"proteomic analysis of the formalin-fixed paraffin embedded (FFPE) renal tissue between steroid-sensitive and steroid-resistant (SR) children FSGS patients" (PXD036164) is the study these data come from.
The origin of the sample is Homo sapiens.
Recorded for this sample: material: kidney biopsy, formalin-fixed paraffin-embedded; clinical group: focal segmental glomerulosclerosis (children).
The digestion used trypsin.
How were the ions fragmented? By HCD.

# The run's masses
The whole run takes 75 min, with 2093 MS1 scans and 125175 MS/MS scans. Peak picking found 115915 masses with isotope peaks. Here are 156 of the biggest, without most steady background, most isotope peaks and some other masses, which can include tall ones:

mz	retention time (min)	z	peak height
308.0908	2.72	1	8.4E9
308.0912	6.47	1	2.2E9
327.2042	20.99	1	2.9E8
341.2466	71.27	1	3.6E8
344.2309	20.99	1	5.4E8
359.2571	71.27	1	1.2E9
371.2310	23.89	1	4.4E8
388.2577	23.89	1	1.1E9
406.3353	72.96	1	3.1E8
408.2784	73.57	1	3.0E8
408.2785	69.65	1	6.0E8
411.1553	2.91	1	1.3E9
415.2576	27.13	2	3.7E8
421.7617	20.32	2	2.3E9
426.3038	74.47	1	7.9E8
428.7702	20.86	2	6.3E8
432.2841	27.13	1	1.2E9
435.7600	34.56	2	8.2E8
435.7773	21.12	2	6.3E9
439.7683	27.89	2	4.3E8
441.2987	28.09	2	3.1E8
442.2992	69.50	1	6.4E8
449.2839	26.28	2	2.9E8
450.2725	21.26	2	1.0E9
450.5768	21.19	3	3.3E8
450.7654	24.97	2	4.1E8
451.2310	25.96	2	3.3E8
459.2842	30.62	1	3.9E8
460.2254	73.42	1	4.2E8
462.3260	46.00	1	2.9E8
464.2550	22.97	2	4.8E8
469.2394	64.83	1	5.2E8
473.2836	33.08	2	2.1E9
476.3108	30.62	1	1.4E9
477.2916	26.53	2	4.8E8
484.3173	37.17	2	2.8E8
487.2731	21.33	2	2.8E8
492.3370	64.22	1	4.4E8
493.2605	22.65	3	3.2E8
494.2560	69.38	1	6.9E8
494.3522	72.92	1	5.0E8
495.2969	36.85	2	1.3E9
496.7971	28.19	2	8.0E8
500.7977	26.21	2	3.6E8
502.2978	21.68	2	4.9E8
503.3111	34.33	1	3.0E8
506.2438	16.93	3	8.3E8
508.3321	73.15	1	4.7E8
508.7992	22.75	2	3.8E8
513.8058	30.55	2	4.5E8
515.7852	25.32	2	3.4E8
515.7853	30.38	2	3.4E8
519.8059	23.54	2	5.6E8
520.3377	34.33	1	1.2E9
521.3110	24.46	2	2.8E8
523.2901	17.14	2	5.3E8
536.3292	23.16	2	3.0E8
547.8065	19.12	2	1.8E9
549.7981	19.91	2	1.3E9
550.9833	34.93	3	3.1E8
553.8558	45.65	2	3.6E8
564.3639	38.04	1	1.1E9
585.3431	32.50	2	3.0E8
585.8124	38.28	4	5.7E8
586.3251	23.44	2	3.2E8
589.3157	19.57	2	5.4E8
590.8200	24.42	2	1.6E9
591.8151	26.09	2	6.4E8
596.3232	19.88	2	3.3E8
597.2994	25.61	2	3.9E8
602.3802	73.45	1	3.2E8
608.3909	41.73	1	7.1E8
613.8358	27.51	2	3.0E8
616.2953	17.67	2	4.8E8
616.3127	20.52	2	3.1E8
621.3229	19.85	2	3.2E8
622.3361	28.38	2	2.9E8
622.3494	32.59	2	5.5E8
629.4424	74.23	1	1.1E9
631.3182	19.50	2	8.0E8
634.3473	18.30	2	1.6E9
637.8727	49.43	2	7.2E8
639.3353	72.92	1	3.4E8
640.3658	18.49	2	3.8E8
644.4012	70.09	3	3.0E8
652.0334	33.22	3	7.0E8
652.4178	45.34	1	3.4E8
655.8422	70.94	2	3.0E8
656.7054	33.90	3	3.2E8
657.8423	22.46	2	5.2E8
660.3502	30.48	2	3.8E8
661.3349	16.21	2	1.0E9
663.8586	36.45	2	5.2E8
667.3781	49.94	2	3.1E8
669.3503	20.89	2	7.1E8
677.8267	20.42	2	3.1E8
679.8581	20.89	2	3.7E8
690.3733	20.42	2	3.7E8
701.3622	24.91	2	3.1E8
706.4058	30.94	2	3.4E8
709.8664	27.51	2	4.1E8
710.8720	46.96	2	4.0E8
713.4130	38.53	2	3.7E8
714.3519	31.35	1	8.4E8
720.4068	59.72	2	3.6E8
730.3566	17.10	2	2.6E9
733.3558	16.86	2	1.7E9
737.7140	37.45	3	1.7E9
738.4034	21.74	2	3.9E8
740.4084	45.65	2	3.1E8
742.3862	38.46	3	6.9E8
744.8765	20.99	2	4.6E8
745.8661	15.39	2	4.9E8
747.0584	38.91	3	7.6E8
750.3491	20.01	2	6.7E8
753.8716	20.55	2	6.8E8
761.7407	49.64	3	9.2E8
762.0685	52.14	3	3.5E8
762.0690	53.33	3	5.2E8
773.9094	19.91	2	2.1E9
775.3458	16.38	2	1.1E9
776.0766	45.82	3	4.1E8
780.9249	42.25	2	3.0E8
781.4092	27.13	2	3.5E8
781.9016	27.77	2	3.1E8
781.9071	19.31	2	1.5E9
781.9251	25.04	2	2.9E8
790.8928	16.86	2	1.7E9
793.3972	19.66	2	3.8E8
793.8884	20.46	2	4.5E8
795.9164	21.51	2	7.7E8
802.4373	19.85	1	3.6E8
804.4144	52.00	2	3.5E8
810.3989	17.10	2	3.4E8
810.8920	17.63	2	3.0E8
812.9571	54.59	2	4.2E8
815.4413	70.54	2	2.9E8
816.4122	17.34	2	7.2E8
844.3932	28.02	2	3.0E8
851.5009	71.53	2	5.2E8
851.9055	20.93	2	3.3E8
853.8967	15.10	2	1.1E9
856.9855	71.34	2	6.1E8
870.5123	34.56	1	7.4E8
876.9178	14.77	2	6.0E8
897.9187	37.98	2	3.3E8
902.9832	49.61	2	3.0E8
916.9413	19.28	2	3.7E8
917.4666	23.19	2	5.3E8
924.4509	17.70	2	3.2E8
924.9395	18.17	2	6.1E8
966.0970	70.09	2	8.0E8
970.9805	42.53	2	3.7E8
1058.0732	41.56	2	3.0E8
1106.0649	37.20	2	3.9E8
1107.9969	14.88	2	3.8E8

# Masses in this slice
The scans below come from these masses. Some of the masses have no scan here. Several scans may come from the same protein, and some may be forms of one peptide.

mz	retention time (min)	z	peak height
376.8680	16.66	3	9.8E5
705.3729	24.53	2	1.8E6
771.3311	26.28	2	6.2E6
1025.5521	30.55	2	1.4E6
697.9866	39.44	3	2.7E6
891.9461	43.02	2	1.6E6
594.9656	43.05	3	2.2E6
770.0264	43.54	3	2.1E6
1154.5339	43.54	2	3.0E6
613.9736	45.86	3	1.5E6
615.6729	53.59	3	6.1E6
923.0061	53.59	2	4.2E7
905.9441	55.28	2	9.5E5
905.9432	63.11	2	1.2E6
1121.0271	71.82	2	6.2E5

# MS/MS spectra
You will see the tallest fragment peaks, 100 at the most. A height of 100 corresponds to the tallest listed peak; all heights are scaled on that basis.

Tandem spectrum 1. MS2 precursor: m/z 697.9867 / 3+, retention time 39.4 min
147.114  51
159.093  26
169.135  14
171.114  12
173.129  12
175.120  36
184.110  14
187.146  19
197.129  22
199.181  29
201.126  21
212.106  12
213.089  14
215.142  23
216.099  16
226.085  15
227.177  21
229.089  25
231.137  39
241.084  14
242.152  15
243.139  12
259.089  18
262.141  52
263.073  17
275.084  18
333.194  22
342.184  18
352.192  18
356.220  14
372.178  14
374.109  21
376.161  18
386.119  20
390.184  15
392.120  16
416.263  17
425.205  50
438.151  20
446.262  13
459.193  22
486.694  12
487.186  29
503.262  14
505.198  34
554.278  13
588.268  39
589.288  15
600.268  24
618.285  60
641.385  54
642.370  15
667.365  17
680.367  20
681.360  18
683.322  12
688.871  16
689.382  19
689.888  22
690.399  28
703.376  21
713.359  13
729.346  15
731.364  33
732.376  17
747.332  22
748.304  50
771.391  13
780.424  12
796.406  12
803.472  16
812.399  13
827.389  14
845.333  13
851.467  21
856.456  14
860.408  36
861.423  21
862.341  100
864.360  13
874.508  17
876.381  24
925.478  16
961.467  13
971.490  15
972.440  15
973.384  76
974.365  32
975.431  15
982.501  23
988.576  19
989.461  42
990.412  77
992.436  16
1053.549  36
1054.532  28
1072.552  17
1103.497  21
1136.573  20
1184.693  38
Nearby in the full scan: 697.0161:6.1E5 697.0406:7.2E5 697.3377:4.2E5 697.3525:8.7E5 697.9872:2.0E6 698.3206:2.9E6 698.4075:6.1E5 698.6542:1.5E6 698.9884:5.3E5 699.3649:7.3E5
Fragment assignments:
  147.114 y1
  262.141 y2
  425.205 y3
  588.268 y4
  748.304 y5
  862.341 y6
  990.412 y7
  1103.497 y8
  227.177 b2
  356.220 b3
  503.262 b4
  618.285 b5
  731.364 b6
  860.408 b7
  989.461 b8
  845.333 y6-NH3
  973.384 y7-NH3
  486.694 y7-H2O++
  487.186 y7-NH3++
  600.268 b5-H2O
  713.359 b6-H2O
  199.181 a2
  703.376 a6
  372.178 internal IEE
  505.198 internal LEM[Oxidation]D
Matches:
1) ILEM[Oxidation]DIEEIQNC[Carbamidomethyl]YYDK [99%]
Protein: Cubilin (CUBN, O60494)

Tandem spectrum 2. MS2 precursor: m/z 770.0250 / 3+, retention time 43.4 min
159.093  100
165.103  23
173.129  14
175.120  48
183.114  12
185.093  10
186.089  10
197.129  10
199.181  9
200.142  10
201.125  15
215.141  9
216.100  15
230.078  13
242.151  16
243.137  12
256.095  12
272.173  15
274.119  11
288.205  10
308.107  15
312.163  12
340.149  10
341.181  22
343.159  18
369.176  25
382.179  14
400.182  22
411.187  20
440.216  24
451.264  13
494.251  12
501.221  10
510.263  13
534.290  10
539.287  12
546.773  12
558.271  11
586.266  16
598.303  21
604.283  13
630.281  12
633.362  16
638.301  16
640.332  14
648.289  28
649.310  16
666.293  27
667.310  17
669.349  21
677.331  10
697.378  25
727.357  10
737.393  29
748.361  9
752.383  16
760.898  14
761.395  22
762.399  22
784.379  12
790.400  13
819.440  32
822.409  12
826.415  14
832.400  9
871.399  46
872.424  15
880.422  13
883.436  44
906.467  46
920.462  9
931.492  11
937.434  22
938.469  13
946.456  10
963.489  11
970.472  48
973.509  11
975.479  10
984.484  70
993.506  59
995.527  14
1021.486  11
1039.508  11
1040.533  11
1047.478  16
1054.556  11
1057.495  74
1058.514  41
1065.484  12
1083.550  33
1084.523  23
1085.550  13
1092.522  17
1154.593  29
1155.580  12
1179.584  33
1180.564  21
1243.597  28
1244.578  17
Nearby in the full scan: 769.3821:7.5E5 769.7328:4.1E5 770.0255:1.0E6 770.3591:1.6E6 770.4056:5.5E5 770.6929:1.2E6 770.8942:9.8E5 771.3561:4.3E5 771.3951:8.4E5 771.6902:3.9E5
Fragment assignments:
  175.120 y1
  288.205 y2
  451.264 y3
  598.303 y4
  697.378 y5
  826.415 y6
  883.436 y7
  970.472 y8
  1057.495 y9
  1243.597 y10
  308.107 b2
  666.293 b6
  1065.484 b10
  819.440 y7-CH4SO
  906.467 y8-CH4SO
  993.506 y9-CH4SO
  1039.508 y9-H2O
  1179.584 y10-CH4SO
  648.289 b6-H2O
  638.301 a6
  400.182 internal PSSQ
  586.266 internal PSSQW
  159.093 Imm-W
Matches:
1) FC[Carbamidomethyl]GTSLPSSQWSSGEVM[Oxidation]YLR [99%]
Protein: Cubilin (CUBN, O60494)

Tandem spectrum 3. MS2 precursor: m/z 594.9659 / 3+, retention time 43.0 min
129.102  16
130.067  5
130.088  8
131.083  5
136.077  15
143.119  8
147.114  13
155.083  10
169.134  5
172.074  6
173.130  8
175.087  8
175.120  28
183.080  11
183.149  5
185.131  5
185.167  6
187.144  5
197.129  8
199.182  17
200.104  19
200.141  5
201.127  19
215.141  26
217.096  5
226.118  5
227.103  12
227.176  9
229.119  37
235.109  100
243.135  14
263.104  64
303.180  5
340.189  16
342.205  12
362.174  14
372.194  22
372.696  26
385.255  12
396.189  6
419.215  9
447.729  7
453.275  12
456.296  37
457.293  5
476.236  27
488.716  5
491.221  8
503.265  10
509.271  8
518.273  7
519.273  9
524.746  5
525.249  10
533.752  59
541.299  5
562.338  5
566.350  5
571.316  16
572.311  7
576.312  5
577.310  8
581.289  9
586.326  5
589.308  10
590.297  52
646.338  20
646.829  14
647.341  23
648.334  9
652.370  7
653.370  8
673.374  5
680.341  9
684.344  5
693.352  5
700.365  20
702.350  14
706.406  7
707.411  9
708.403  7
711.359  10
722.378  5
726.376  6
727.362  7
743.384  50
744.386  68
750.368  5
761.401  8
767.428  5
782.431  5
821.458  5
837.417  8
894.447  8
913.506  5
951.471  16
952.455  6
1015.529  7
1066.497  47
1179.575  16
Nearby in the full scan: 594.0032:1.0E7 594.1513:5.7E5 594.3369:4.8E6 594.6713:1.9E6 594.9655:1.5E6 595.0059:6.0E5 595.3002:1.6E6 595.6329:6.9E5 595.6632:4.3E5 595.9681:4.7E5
Fragment assignments:
  175.120 y1
  385.255 y3
  456.296 y4
  571.316 y5
  700.365 y6
  837.417 y7
  419.215 y7++
  894.447 y8
  447.729 y8++
  951.471 y9
  476.236 y9++
  1066.497 y10
  533.752 y10++
  1179.575 y11
  590.297 y11++
  646.829 y12++
  711.359 y13++
  263.104 b2
  362.174 b3
  491.221 b4
  524.746 y10-H2O++
  581.289 y11-H2O++
  702.350 y13-H2O++
  235.109 a2
  199.182 internal IL-CO
  215.141 internal EI-CO
  227.176 internal IL
  229.119 internal VE
  243.135 internal EI
  342.205 internal VEI
Matches:
1) DFVEILDGGHEDAPLR [99%]
Protein: Cubilin (CUBN, O60494)

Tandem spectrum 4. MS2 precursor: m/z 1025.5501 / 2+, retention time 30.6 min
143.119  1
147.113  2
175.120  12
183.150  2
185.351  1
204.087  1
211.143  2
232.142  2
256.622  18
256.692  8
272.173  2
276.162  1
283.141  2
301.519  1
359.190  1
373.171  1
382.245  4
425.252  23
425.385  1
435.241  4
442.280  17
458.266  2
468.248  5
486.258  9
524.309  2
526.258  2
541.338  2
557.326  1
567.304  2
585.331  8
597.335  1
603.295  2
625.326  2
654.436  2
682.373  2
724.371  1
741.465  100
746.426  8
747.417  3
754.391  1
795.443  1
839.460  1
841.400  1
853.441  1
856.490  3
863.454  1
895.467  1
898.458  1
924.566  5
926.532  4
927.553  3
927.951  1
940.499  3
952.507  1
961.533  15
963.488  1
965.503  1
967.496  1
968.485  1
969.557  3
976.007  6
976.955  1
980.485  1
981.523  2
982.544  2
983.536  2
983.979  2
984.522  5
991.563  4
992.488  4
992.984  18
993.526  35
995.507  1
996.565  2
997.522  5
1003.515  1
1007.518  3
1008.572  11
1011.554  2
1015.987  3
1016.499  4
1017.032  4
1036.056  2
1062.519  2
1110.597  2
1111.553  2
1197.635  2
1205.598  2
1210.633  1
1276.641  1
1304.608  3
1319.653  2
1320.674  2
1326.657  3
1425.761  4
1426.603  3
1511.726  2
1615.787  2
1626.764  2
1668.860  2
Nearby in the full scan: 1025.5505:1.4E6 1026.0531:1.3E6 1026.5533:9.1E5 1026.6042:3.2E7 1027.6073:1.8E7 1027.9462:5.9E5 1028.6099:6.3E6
Fragment assignments:
  175.120 y1
  435.241 y3
  746.426 y6
  940.499 y7
  997.522 y8
  1197.635 y10
  1326.657 y11
  1425.761 y12
  1668.860 y15
  976.007 y18++
  526.258 b6
  625.326 b7
  853.441 b9
  1110.597 b12
  980.485 y8-NH3
  754.391 y13-NH3++
  967.496 y18-NH3++
  597.335 a7
  1017.032 prec-NH3++
Matches:
1) VPGQSGVVESIGH[Carbamidomethyl]PTLPYR [40%]
2) another sequence or form [60%]
Protein: Cubilin (CUBN, O60494), if the peptide is right

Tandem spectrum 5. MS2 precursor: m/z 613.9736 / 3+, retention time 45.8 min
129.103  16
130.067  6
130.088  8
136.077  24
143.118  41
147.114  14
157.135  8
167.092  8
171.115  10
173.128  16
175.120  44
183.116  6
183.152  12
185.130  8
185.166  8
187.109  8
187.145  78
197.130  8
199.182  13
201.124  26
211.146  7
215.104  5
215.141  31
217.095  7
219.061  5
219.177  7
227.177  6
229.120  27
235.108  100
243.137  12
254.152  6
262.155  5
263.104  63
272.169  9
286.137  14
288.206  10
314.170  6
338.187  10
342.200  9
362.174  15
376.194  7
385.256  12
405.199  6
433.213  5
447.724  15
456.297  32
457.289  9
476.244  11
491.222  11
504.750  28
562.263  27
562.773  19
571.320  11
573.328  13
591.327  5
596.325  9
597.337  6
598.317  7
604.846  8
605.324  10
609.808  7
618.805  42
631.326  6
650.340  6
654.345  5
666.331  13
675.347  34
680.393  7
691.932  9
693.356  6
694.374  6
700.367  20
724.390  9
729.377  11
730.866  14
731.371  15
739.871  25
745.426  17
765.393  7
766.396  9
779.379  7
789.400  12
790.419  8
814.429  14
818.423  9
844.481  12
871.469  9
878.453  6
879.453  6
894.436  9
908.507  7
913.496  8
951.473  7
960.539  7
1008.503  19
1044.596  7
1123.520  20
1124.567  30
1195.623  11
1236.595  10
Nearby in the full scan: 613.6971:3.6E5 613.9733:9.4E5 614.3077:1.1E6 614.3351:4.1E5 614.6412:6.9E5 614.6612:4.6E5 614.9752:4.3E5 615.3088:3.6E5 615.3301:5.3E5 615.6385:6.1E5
Against scan 3, the neutral mass is about 57.02 Da heavier. Shared peaks include that scan's b2, b3, b4, y1, y3, y4, y5 and y6. Shifted by that mass, divided by the ion's charge: scan 3's y7 to 894.436, y7++ to 447.724, y8 to 951.473, y8++ to 476.244, y9 to 1008.503.
Fragment assignments:
  175.120 y1
  288.206 y2
  385.256 y3
  456.297 y4
  571.320 y5
  700.367 y6
  894.436 y7
  447.724 y7++
  951.473 y8
  476.244 y8++
  1008.503 y9
  504.750 y9++
  1123.520 y10
  562.263 y10++
  1236.595 y11
  618.805 y11++
  675.347 y12++
  739.871 y13++
  789.400 y14++
  263.104 b2
  362.174 b3
  491.222 b4
  609.808 y11-H2O++
  666.331 y12-H2O++
  730.866 y13-H2O++
  235.108 a2
  183.152 internal PL-CO
  199.182 internal IL-CO
  201.124 internal VE-CO
  211.146 internal PL
  215.141 internal EI-CO
  227.177 internal IL
  229.120 internal VE
  243.137 internal EI
  731.371 y13-H2O++ iso1
Matches:
1) DFVEILDGGH[Carbamidomethyl]EDAPLR [90%]
Protein: Cubilin (CUBN, O60494)

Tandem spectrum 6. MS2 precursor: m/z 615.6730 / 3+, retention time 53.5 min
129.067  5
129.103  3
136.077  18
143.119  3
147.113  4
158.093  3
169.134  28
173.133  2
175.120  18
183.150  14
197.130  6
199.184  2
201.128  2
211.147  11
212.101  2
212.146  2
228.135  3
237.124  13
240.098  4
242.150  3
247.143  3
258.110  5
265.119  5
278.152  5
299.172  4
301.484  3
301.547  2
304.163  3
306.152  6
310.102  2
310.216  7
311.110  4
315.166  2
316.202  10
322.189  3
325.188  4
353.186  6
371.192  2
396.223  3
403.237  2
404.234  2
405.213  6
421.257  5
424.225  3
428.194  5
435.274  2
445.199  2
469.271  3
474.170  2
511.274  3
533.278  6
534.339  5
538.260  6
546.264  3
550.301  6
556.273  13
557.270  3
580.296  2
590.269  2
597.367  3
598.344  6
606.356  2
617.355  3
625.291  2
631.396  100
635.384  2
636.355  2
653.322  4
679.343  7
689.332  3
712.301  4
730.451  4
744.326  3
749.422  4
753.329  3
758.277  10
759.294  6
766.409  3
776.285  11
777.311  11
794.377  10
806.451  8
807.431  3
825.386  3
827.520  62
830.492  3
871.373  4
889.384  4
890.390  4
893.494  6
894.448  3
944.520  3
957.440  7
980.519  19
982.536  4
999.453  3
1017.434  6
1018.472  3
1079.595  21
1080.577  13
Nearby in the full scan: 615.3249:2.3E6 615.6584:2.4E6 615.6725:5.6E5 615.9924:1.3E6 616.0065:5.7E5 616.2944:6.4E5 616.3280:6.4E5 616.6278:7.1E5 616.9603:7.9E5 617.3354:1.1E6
Fragment assignments:
  175.120 y1
  435.274 y3
  635.384 y5
  749.422 y6
  806.451 y7
  893.494 y8
  980.519 y9
  1079.595 y10
  258.110 b2
  371.192 b3
  556.273 b5
  653.322 b6
  766.409 b7
  158.093 y1-NH3
  636.355 y12-H2O++
  240.098 b2-H2O
  353.186 b3-H2O
  424.225 b4-H2O
  538.260 b5-H2O
Matches:
1) EQLANPIVSSGNSLFLR [99%]
Protein: Cubilin (CUBN, O60494)
Another precursor seems to contribute: TYYM[Oxidation]SGGLQPVPIVFR, charge 3, m/z 615.33; its peaks: b2 265.119, y2 322.189, y3 421.257, y4 534.339, y5 631.396, y7 827.520, b9 1017.434

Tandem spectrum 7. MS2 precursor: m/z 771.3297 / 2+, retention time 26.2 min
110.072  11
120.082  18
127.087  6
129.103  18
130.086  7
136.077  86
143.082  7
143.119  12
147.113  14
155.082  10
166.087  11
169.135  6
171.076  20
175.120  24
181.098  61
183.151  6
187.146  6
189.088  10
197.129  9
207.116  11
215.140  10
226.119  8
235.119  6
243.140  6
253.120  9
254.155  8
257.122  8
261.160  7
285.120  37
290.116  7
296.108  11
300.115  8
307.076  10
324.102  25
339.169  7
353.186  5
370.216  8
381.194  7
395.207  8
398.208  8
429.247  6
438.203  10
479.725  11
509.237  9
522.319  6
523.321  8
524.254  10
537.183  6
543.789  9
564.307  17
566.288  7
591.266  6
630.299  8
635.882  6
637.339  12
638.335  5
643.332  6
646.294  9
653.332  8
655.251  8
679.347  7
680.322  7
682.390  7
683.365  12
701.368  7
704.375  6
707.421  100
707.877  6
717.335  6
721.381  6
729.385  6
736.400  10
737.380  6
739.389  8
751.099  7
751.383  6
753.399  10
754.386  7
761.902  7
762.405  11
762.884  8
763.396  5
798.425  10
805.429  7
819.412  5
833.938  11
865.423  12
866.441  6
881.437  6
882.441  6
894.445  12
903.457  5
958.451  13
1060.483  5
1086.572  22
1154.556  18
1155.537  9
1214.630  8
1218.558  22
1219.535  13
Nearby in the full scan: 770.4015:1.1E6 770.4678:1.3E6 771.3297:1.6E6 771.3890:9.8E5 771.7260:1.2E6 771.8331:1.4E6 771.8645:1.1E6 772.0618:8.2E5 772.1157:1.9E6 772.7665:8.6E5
Fragment assignments:
  166.087 y1
  253.120 y2
  564.307 y5
  701.368 y6
  798.425 y7
  1060.483 y9
  1218.558 y11
  324.102 b2
  683.365 y6-H2O
  1154.556 y11-CH4SO
  296.108 a2
  110.072 Imm-H
  120.082 Imm-F
  136.077 Imm-Y
Matches:
1) YC[Carbamidomethyl]GTDM[Oxidation]PHPITSF [80%]
2) another sequence or form [20%]
Protein: Cubilin (CUBN, O60494), if the peptide is right

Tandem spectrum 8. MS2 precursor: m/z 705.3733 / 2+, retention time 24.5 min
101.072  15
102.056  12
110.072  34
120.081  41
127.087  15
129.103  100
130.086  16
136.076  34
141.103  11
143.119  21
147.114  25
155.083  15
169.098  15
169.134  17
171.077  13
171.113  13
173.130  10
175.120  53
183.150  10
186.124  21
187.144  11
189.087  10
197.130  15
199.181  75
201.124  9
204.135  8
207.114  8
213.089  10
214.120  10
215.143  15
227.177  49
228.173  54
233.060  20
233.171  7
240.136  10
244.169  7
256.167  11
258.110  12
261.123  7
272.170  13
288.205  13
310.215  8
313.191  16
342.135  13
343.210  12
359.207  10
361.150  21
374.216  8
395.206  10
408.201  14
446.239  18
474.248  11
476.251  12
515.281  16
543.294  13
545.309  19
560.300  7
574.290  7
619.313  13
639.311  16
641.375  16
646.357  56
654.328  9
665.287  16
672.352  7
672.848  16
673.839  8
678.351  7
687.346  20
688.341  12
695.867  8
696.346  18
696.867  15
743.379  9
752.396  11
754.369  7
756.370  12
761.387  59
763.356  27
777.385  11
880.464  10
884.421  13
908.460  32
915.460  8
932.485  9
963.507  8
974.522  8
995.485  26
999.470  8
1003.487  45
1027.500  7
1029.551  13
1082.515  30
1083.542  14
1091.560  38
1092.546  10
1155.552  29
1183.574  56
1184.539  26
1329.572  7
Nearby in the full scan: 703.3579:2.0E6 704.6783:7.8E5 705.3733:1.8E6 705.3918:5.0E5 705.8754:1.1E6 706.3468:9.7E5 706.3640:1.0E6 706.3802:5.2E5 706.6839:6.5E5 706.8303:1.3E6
Fragment assignments:
  175.120 y1
  272.170 y2
  359.207 y3
  446.239 y4
  545.309 y5
  646.357 y6
  761.387 y7
  908.460 y8
  995.485 y9
  1082.515 y10
  1183.574 y11
  227.177 b2
  743.379 y7-H2O
  310.215 b3-H2O
  199.181 a2
  120.081 Imm-F
Matches:
1) ILTSSFDTVSSPR [99%]
Protein: Cubilin (CUBN, O60494)

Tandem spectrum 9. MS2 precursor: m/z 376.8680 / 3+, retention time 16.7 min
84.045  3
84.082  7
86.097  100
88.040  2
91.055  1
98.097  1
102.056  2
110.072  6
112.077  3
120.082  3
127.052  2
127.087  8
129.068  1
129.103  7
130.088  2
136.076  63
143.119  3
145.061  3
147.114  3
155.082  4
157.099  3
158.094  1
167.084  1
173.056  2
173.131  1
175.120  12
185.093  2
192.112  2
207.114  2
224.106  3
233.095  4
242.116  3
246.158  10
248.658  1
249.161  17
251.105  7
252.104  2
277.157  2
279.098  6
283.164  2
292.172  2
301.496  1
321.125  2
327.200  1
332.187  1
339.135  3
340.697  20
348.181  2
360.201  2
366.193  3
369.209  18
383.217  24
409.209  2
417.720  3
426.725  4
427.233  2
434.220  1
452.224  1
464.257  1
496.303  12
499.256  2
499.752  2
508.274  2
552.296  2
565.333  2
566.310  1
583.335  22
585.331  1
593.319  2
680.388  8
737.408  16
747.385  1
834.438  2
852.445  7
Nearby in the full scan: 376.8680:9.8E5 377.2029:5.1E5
Fragment assignments:
  175.120 y1
  246.158 y2
  383.217 y3
  192.112 y3++
  496.303 y4
  248.658 y4++
  583.335 y5
  292.172 y5++
  680.388 y6
  340.697 y6++
  737.408 y7
  369.209 y7++
  852.445 y8
  426.725 y8++
  277.157 b2
  158.094 y1-NH3
  366.193 y3-NH3
  565.333 y5-H2O
  566.310 y5-NH3
  283.164 y5-H2O++
  332.187 y6-NH3++
  360.201 y7-H2O++
  834.438 y8-H2O
  417.720 y8-H2O++
  499.256 y9-H2O++
  249.161 a2
  127.087 internal GP-CO
  145.061 internal DG-CO
  155.082 internal GP
  157.099 internal PS-CO
  167.084 internal PS-H2O
  173.056 internal DG
  185.093 internal PS
  224.106 internal GPS-H2O
  242.116 internal GPS
  251.105 internal YD-CO
  279.098 internal YD
  86.097 Imm-L/I
  88.040 Imm-D
  110.072 Imm-H
  136.076 Imm-Y
Matches:
1) IYDGPSIHAR [99%]
Protein: Cubilin (CUBN, O60494)

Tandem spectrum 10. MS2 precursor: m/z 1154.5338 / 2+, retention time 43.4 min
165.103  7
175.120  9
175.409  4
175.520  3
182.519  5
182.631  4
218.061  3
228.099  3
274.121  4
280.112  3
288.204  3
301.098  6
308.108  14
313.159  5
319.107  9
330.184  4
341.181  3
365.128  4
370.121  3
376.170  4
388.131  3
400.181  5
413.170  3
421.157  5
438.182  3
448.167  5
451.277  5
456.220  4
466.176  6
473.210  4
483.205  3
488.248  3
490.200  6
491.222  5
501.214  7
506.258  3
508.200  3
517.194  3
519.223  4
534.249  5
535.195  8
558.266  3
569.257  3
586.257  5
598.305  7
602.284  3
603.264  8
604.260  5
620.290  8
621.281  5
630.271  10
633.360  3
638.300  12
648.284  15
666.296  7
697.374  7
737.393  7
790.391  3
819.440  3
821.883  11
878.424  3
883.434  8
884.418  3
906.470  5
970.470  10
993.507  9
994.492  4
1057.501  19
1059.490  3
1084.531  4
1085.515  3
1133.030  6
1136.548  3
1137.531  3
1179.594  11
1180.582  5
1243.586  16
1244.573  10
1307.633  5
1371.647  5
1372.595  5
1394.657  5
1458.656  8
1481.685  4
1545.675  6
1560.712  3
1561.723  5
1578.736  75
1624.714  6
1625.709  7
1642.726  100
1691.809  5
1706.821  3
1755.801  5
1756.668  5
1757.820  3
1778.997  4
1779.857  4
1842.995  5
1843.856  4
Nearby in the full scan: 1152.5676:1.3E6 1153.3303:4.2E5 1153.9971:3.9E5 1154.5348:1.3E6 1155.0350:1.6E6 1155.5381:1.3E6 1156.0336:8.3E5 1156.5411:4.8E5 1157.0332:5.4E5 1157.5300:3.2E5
The same neutral mass as scan 2, at another charge and at about the same time. Recurring here: scan 2's y1, y2, y4, y5, y7, y8, y9 and y10.
Fragment assignments:
  175.120 y1
  288.204 y2
  598.305 y4
  697.374 y5
  883.434 y7
  970.470 y8
  1057.501 y9
  1243.586 y10
  1371.647 y11
  1458.656 y12
  821.883 y14++
  878.424 y15++
  308.108 b2
  365.128 b3
  466.176 b4
  666.296 b6
  819.440 y7-CH4SO
  906.470 y8-CH4SO
  993.507 y9-CH4SO
  1625.709 y14-NH3
  448.167 b4-H2O
  535.195 b5-H2O
  648.284 b6-H2O
  280.112 a2
  438.182 a4
  638.300 a6
  218.061 internal C[Carbamidomethyl]G
  274.121 internal WS
  301.098 internal C[Carbamidomethyl]GT-H2O
  319.107 internal C[Carbamidomethyl]GT
  400.181 internal PSSQ
Matches:
1) FC[Carbamidomethyl]GTSLPSSQWSSGEVM[Oxidation]YLR [99%]
Protein: Cubilin (CUBN, O60494)

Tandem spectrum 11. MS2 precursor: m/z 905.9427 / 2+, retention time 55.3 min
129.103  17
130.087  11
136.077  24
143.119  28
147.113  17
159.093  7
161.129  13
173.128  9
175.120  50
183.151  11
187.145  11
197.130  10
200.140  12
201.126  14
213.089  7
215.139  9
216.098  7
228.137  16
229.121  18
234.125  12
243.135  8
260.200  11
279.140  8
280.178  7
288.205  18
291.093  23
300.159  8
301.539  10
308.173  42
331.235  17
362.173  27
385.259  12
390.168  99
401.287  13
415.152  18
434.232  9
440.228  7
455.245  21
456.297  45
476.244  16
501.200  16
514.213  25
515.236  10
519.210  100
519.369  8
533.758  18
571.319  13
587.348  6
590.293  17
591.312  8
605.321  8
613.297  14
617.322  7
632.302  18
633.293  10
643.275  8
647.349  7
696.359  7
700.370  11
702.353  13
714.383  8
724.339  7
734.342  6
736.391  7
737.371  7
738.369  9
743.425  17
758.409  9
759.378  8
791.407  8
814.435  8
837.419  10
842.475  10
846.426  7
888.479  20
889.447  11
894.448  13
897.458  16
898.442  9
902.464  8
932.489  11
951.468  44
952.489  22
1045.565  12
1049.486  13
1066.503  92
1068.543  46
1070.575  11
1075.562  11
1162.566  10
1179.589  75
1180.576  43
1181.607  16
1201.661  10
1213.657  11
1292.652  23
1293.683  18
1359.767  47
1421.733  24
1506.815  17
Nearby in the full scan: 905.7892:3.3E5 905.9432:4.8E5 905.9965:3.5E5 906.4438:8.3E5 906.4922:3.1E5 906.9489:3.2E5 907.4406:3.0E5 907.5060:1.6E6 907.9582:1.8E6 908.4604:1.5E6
Against scan 3, this peptide measures about 27.99 Da heavier. Shared peaks include scan 3's y7, y8, y9, y9++, y10, y10++, y11 and y11++. Moved by the same mass: that scan's b2 to 291.093, b3 to 390.168, b4 to 519.210.
Fragment assignments:
  175.120 y1
  288.205 y2
  385.259 y3
  456.297 y4
  571.319 y5
  700.370 y6
  837.419 y7
  894.448 y8
  951.468 y9
  476.244 y9++
  1066.503 y10
  533.758 y10++
  1179.589 y11
  590.293 y11++
  1292.652 y12
  1421.733 y13
  291.093 b2
  390.168 b3
  519.210 b4
  632.302 b5
  1049.486 y10-NH3
  1162.566 y11-NH3
  702.353 y13-H2O++
  501.200 b4-H2O
  362.173 a3
  201.126 internal VE-CO
  215.139 internal EI-CO
  229.121 internal VE
  243.135 internal EI
Matches:
1) [Formyl]-DFVEILDGGHEDAPLR [90%]
Protein: Cubilin (CUBN, O60494)

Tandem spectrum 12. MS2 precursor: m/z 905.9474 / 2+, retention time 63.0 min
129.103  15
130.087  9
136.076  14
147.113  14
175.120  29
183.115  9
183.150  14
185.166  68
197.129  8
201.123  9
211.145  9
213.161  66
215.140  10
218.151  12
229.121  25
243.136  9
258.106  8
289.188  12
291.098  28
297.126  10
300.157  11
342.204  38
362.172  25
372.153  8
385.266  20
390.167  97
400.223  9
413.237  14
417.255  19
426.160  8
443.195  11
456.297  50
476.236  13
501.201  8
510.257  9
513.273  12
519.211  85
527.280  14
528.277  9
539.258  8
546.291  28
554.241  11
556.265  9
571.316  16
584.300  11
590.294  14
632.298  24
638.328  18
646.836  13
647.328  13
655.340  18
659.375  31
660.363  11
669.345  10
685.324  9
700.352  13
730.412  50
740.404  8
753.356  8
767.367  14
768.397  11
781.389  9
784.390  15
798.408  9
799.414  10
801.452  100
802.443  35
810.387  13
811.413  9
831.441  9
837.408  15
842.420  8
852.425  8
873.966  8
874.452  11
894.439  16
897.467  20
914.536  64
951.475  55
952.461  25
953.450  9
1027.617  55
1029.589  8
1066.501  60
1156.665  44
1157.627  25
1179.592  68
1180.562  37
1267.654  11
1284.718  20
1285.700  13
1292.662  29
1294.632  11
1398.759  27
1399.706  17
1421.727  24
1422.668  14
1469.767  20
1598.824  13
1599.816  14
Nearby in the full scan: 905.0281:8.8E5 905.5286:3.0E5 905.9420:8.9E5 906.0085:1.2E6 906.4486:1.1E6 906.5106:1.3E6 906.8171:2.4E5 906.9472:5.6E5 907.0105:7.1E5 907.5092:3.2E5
The same precursor as scan 11, but 8 min later. Shared peaks include that scan's y8, y9, y9++, y10, y11, y11++, y12 and y13.
Fragment assignments:
  175.120 y1
  456.297 y4
  571.316 y5
  700.352 y6
  837.408 y7
  894.439 y8
  951.475 y9
  476.236 y9++
  1066.501 y10
  1179.592 y11
  590.294 y11++
  1292.662 y12
  646.836 y12++
  1421.727 y13
  291.098 b2
  390.167 b3
  519.211 b4
  632.298 b5
  556.265 b10++
  638.328 y12-NH3++
  372.153 b3-H2O
  501.201 b4-H2O
  362.172 a3
  342.204 internal VEI
Matches:
1) [Formyl]-DFVEILDGGHEDAPLR [80%]
2) another sequence or form [20%]
Protein: Cubilin (CUBN, O60494), if the peptide is right

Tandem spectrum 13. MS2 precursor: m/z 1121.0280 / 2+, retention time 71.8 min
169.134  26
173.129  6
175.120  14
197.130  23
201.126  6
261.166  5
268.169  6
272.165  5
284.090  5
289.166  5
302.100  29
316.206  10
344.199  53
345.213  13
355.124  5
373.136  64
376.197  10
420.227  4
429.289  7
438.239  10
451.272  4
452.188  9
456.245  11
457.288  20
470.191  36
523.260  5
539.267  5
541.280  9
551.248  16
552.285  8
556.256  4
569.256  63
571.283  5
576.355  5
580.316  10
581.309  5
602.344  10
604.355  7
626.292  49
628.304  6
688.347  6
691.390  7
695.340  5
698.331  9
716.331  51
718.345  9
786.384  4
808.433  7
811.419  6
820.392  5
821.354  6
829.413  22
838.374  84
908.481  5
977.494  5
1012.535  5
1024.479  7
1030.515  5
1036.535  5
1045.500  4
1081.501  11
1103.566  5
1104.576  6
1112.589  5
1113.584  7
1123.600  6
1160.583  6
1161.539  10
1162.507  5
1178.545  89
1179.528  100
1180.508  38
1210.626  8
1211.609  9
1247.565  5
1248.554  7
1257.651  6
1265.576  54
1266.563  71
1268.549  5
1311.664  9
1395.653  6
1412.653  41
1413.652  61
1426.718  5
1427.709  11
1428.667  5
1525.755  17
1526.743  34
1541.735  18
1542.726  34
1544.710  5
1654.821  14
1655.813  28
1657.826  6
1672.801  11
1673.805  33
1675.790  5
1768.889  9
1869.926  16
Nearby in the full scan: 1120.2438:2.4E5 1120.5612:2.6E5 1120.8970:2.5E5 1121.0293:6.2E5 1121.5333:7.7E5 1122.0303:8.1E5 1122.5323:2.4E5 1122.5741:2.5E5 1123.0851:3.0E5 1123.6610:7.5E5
Fragment assignments:
  175.120 y1
  289.166 y2
  376.197 y3
  539.267 y4
  626.292 y5
  838.374 y7
  1178.545 y10
  1265.576 y11
  1412.653 y12
  1672.801 y14
  302.100 b3
  373.136 b4
  470.191 b5
  569.256 b6
  716.331 b7
  829.413 b8
  1160.583 b11
  821.354 y7-NH3
  1247.565 y11-H2O
  1248.554 y11-NH3
  284.090 b3-H2O
  355.124 b4-H2O
  452.188 b5-H2O
  551.248 b6-H2O
  698.331 b7-H2O
  811.419 b8-H2O
  1045.500 b10-H2O
  268.169 internal APV
  344.199 internal PVF
  457.288 internal PVFL
  604.355 internal PVFLF
  691.390 internal PVFLFS
  1413.652 y12 iso1
Matches:
1) [Formyl]-TGDAPVFLFSPGWPDSYSNR [90%]
Protein: Cubilin (CUBN, O60494)

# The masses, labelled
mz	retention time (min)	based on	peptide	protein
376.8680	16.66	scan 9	IYDGPSIHAR	CUBN
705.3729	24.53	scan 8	ILTSSFDTVSSPR	CUBN
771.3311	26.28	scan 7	YC[Carbamidomethyl]GTDM[Oxidation]PHPITSF (uncertain)	CUBN, if the peptide is right
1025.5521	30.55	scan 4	VPGQSGVVESIGH[Carbamidomethyl]PTLPYR (only a guess)	CUBN, if the peptide is right
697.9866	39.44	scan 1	ILEM[Oxidation]DIEEIQNC[Carbamidomethyl]YYDK	CUBN
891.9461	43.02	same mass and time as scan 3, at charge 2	DFVEILDGGHEDAPLR	CUBN
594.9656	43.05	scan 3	DFVEILDGGHEDAPLR	CUBN
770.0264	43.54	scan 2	FC[Carbamidomethyl]GTSLPSSQWSSGEVM[Oxidation]YLR	CUBN
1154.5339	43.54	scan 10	FC[Carbamidomethyl]GTSLPSSQWSSGEVM[Oxidation]YLR	CUBN
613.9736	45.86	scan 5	DFVEILDGGH[Carbamidomethyl]EDAPLR	CUBN
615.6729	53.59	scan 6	EQLANPIVSSGNSLFLR	CUBN
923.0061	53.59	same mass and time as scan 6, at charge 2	EQLANPIVSSGNSLFLR	CUBN
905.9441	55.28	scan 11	[Formyl]-DFVEILDGGHEDAPLR	CUBN
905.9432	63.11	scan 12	[Formyl]-DFVEILDGGHEDAPLR (uncertain)	CUBN, if the peptide is right
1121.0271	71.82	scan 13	[Formyl]-TGDAPVFLFSPGWPDSYSNR	CUBN

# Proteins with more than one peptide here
- Scans 1, 2, 3, 5, 6, 8, 9, 10, 11 and 13: 7 peptides of Cubilin (CUBN, O60494). These scans cover residues 1584-1600, 1624-1636, 1678-1693, 1894-1909, 1912-1921, 1984-2003 and 2296-2315 of its 3623 residues. Scans 4, 7 and 12 may belong here too.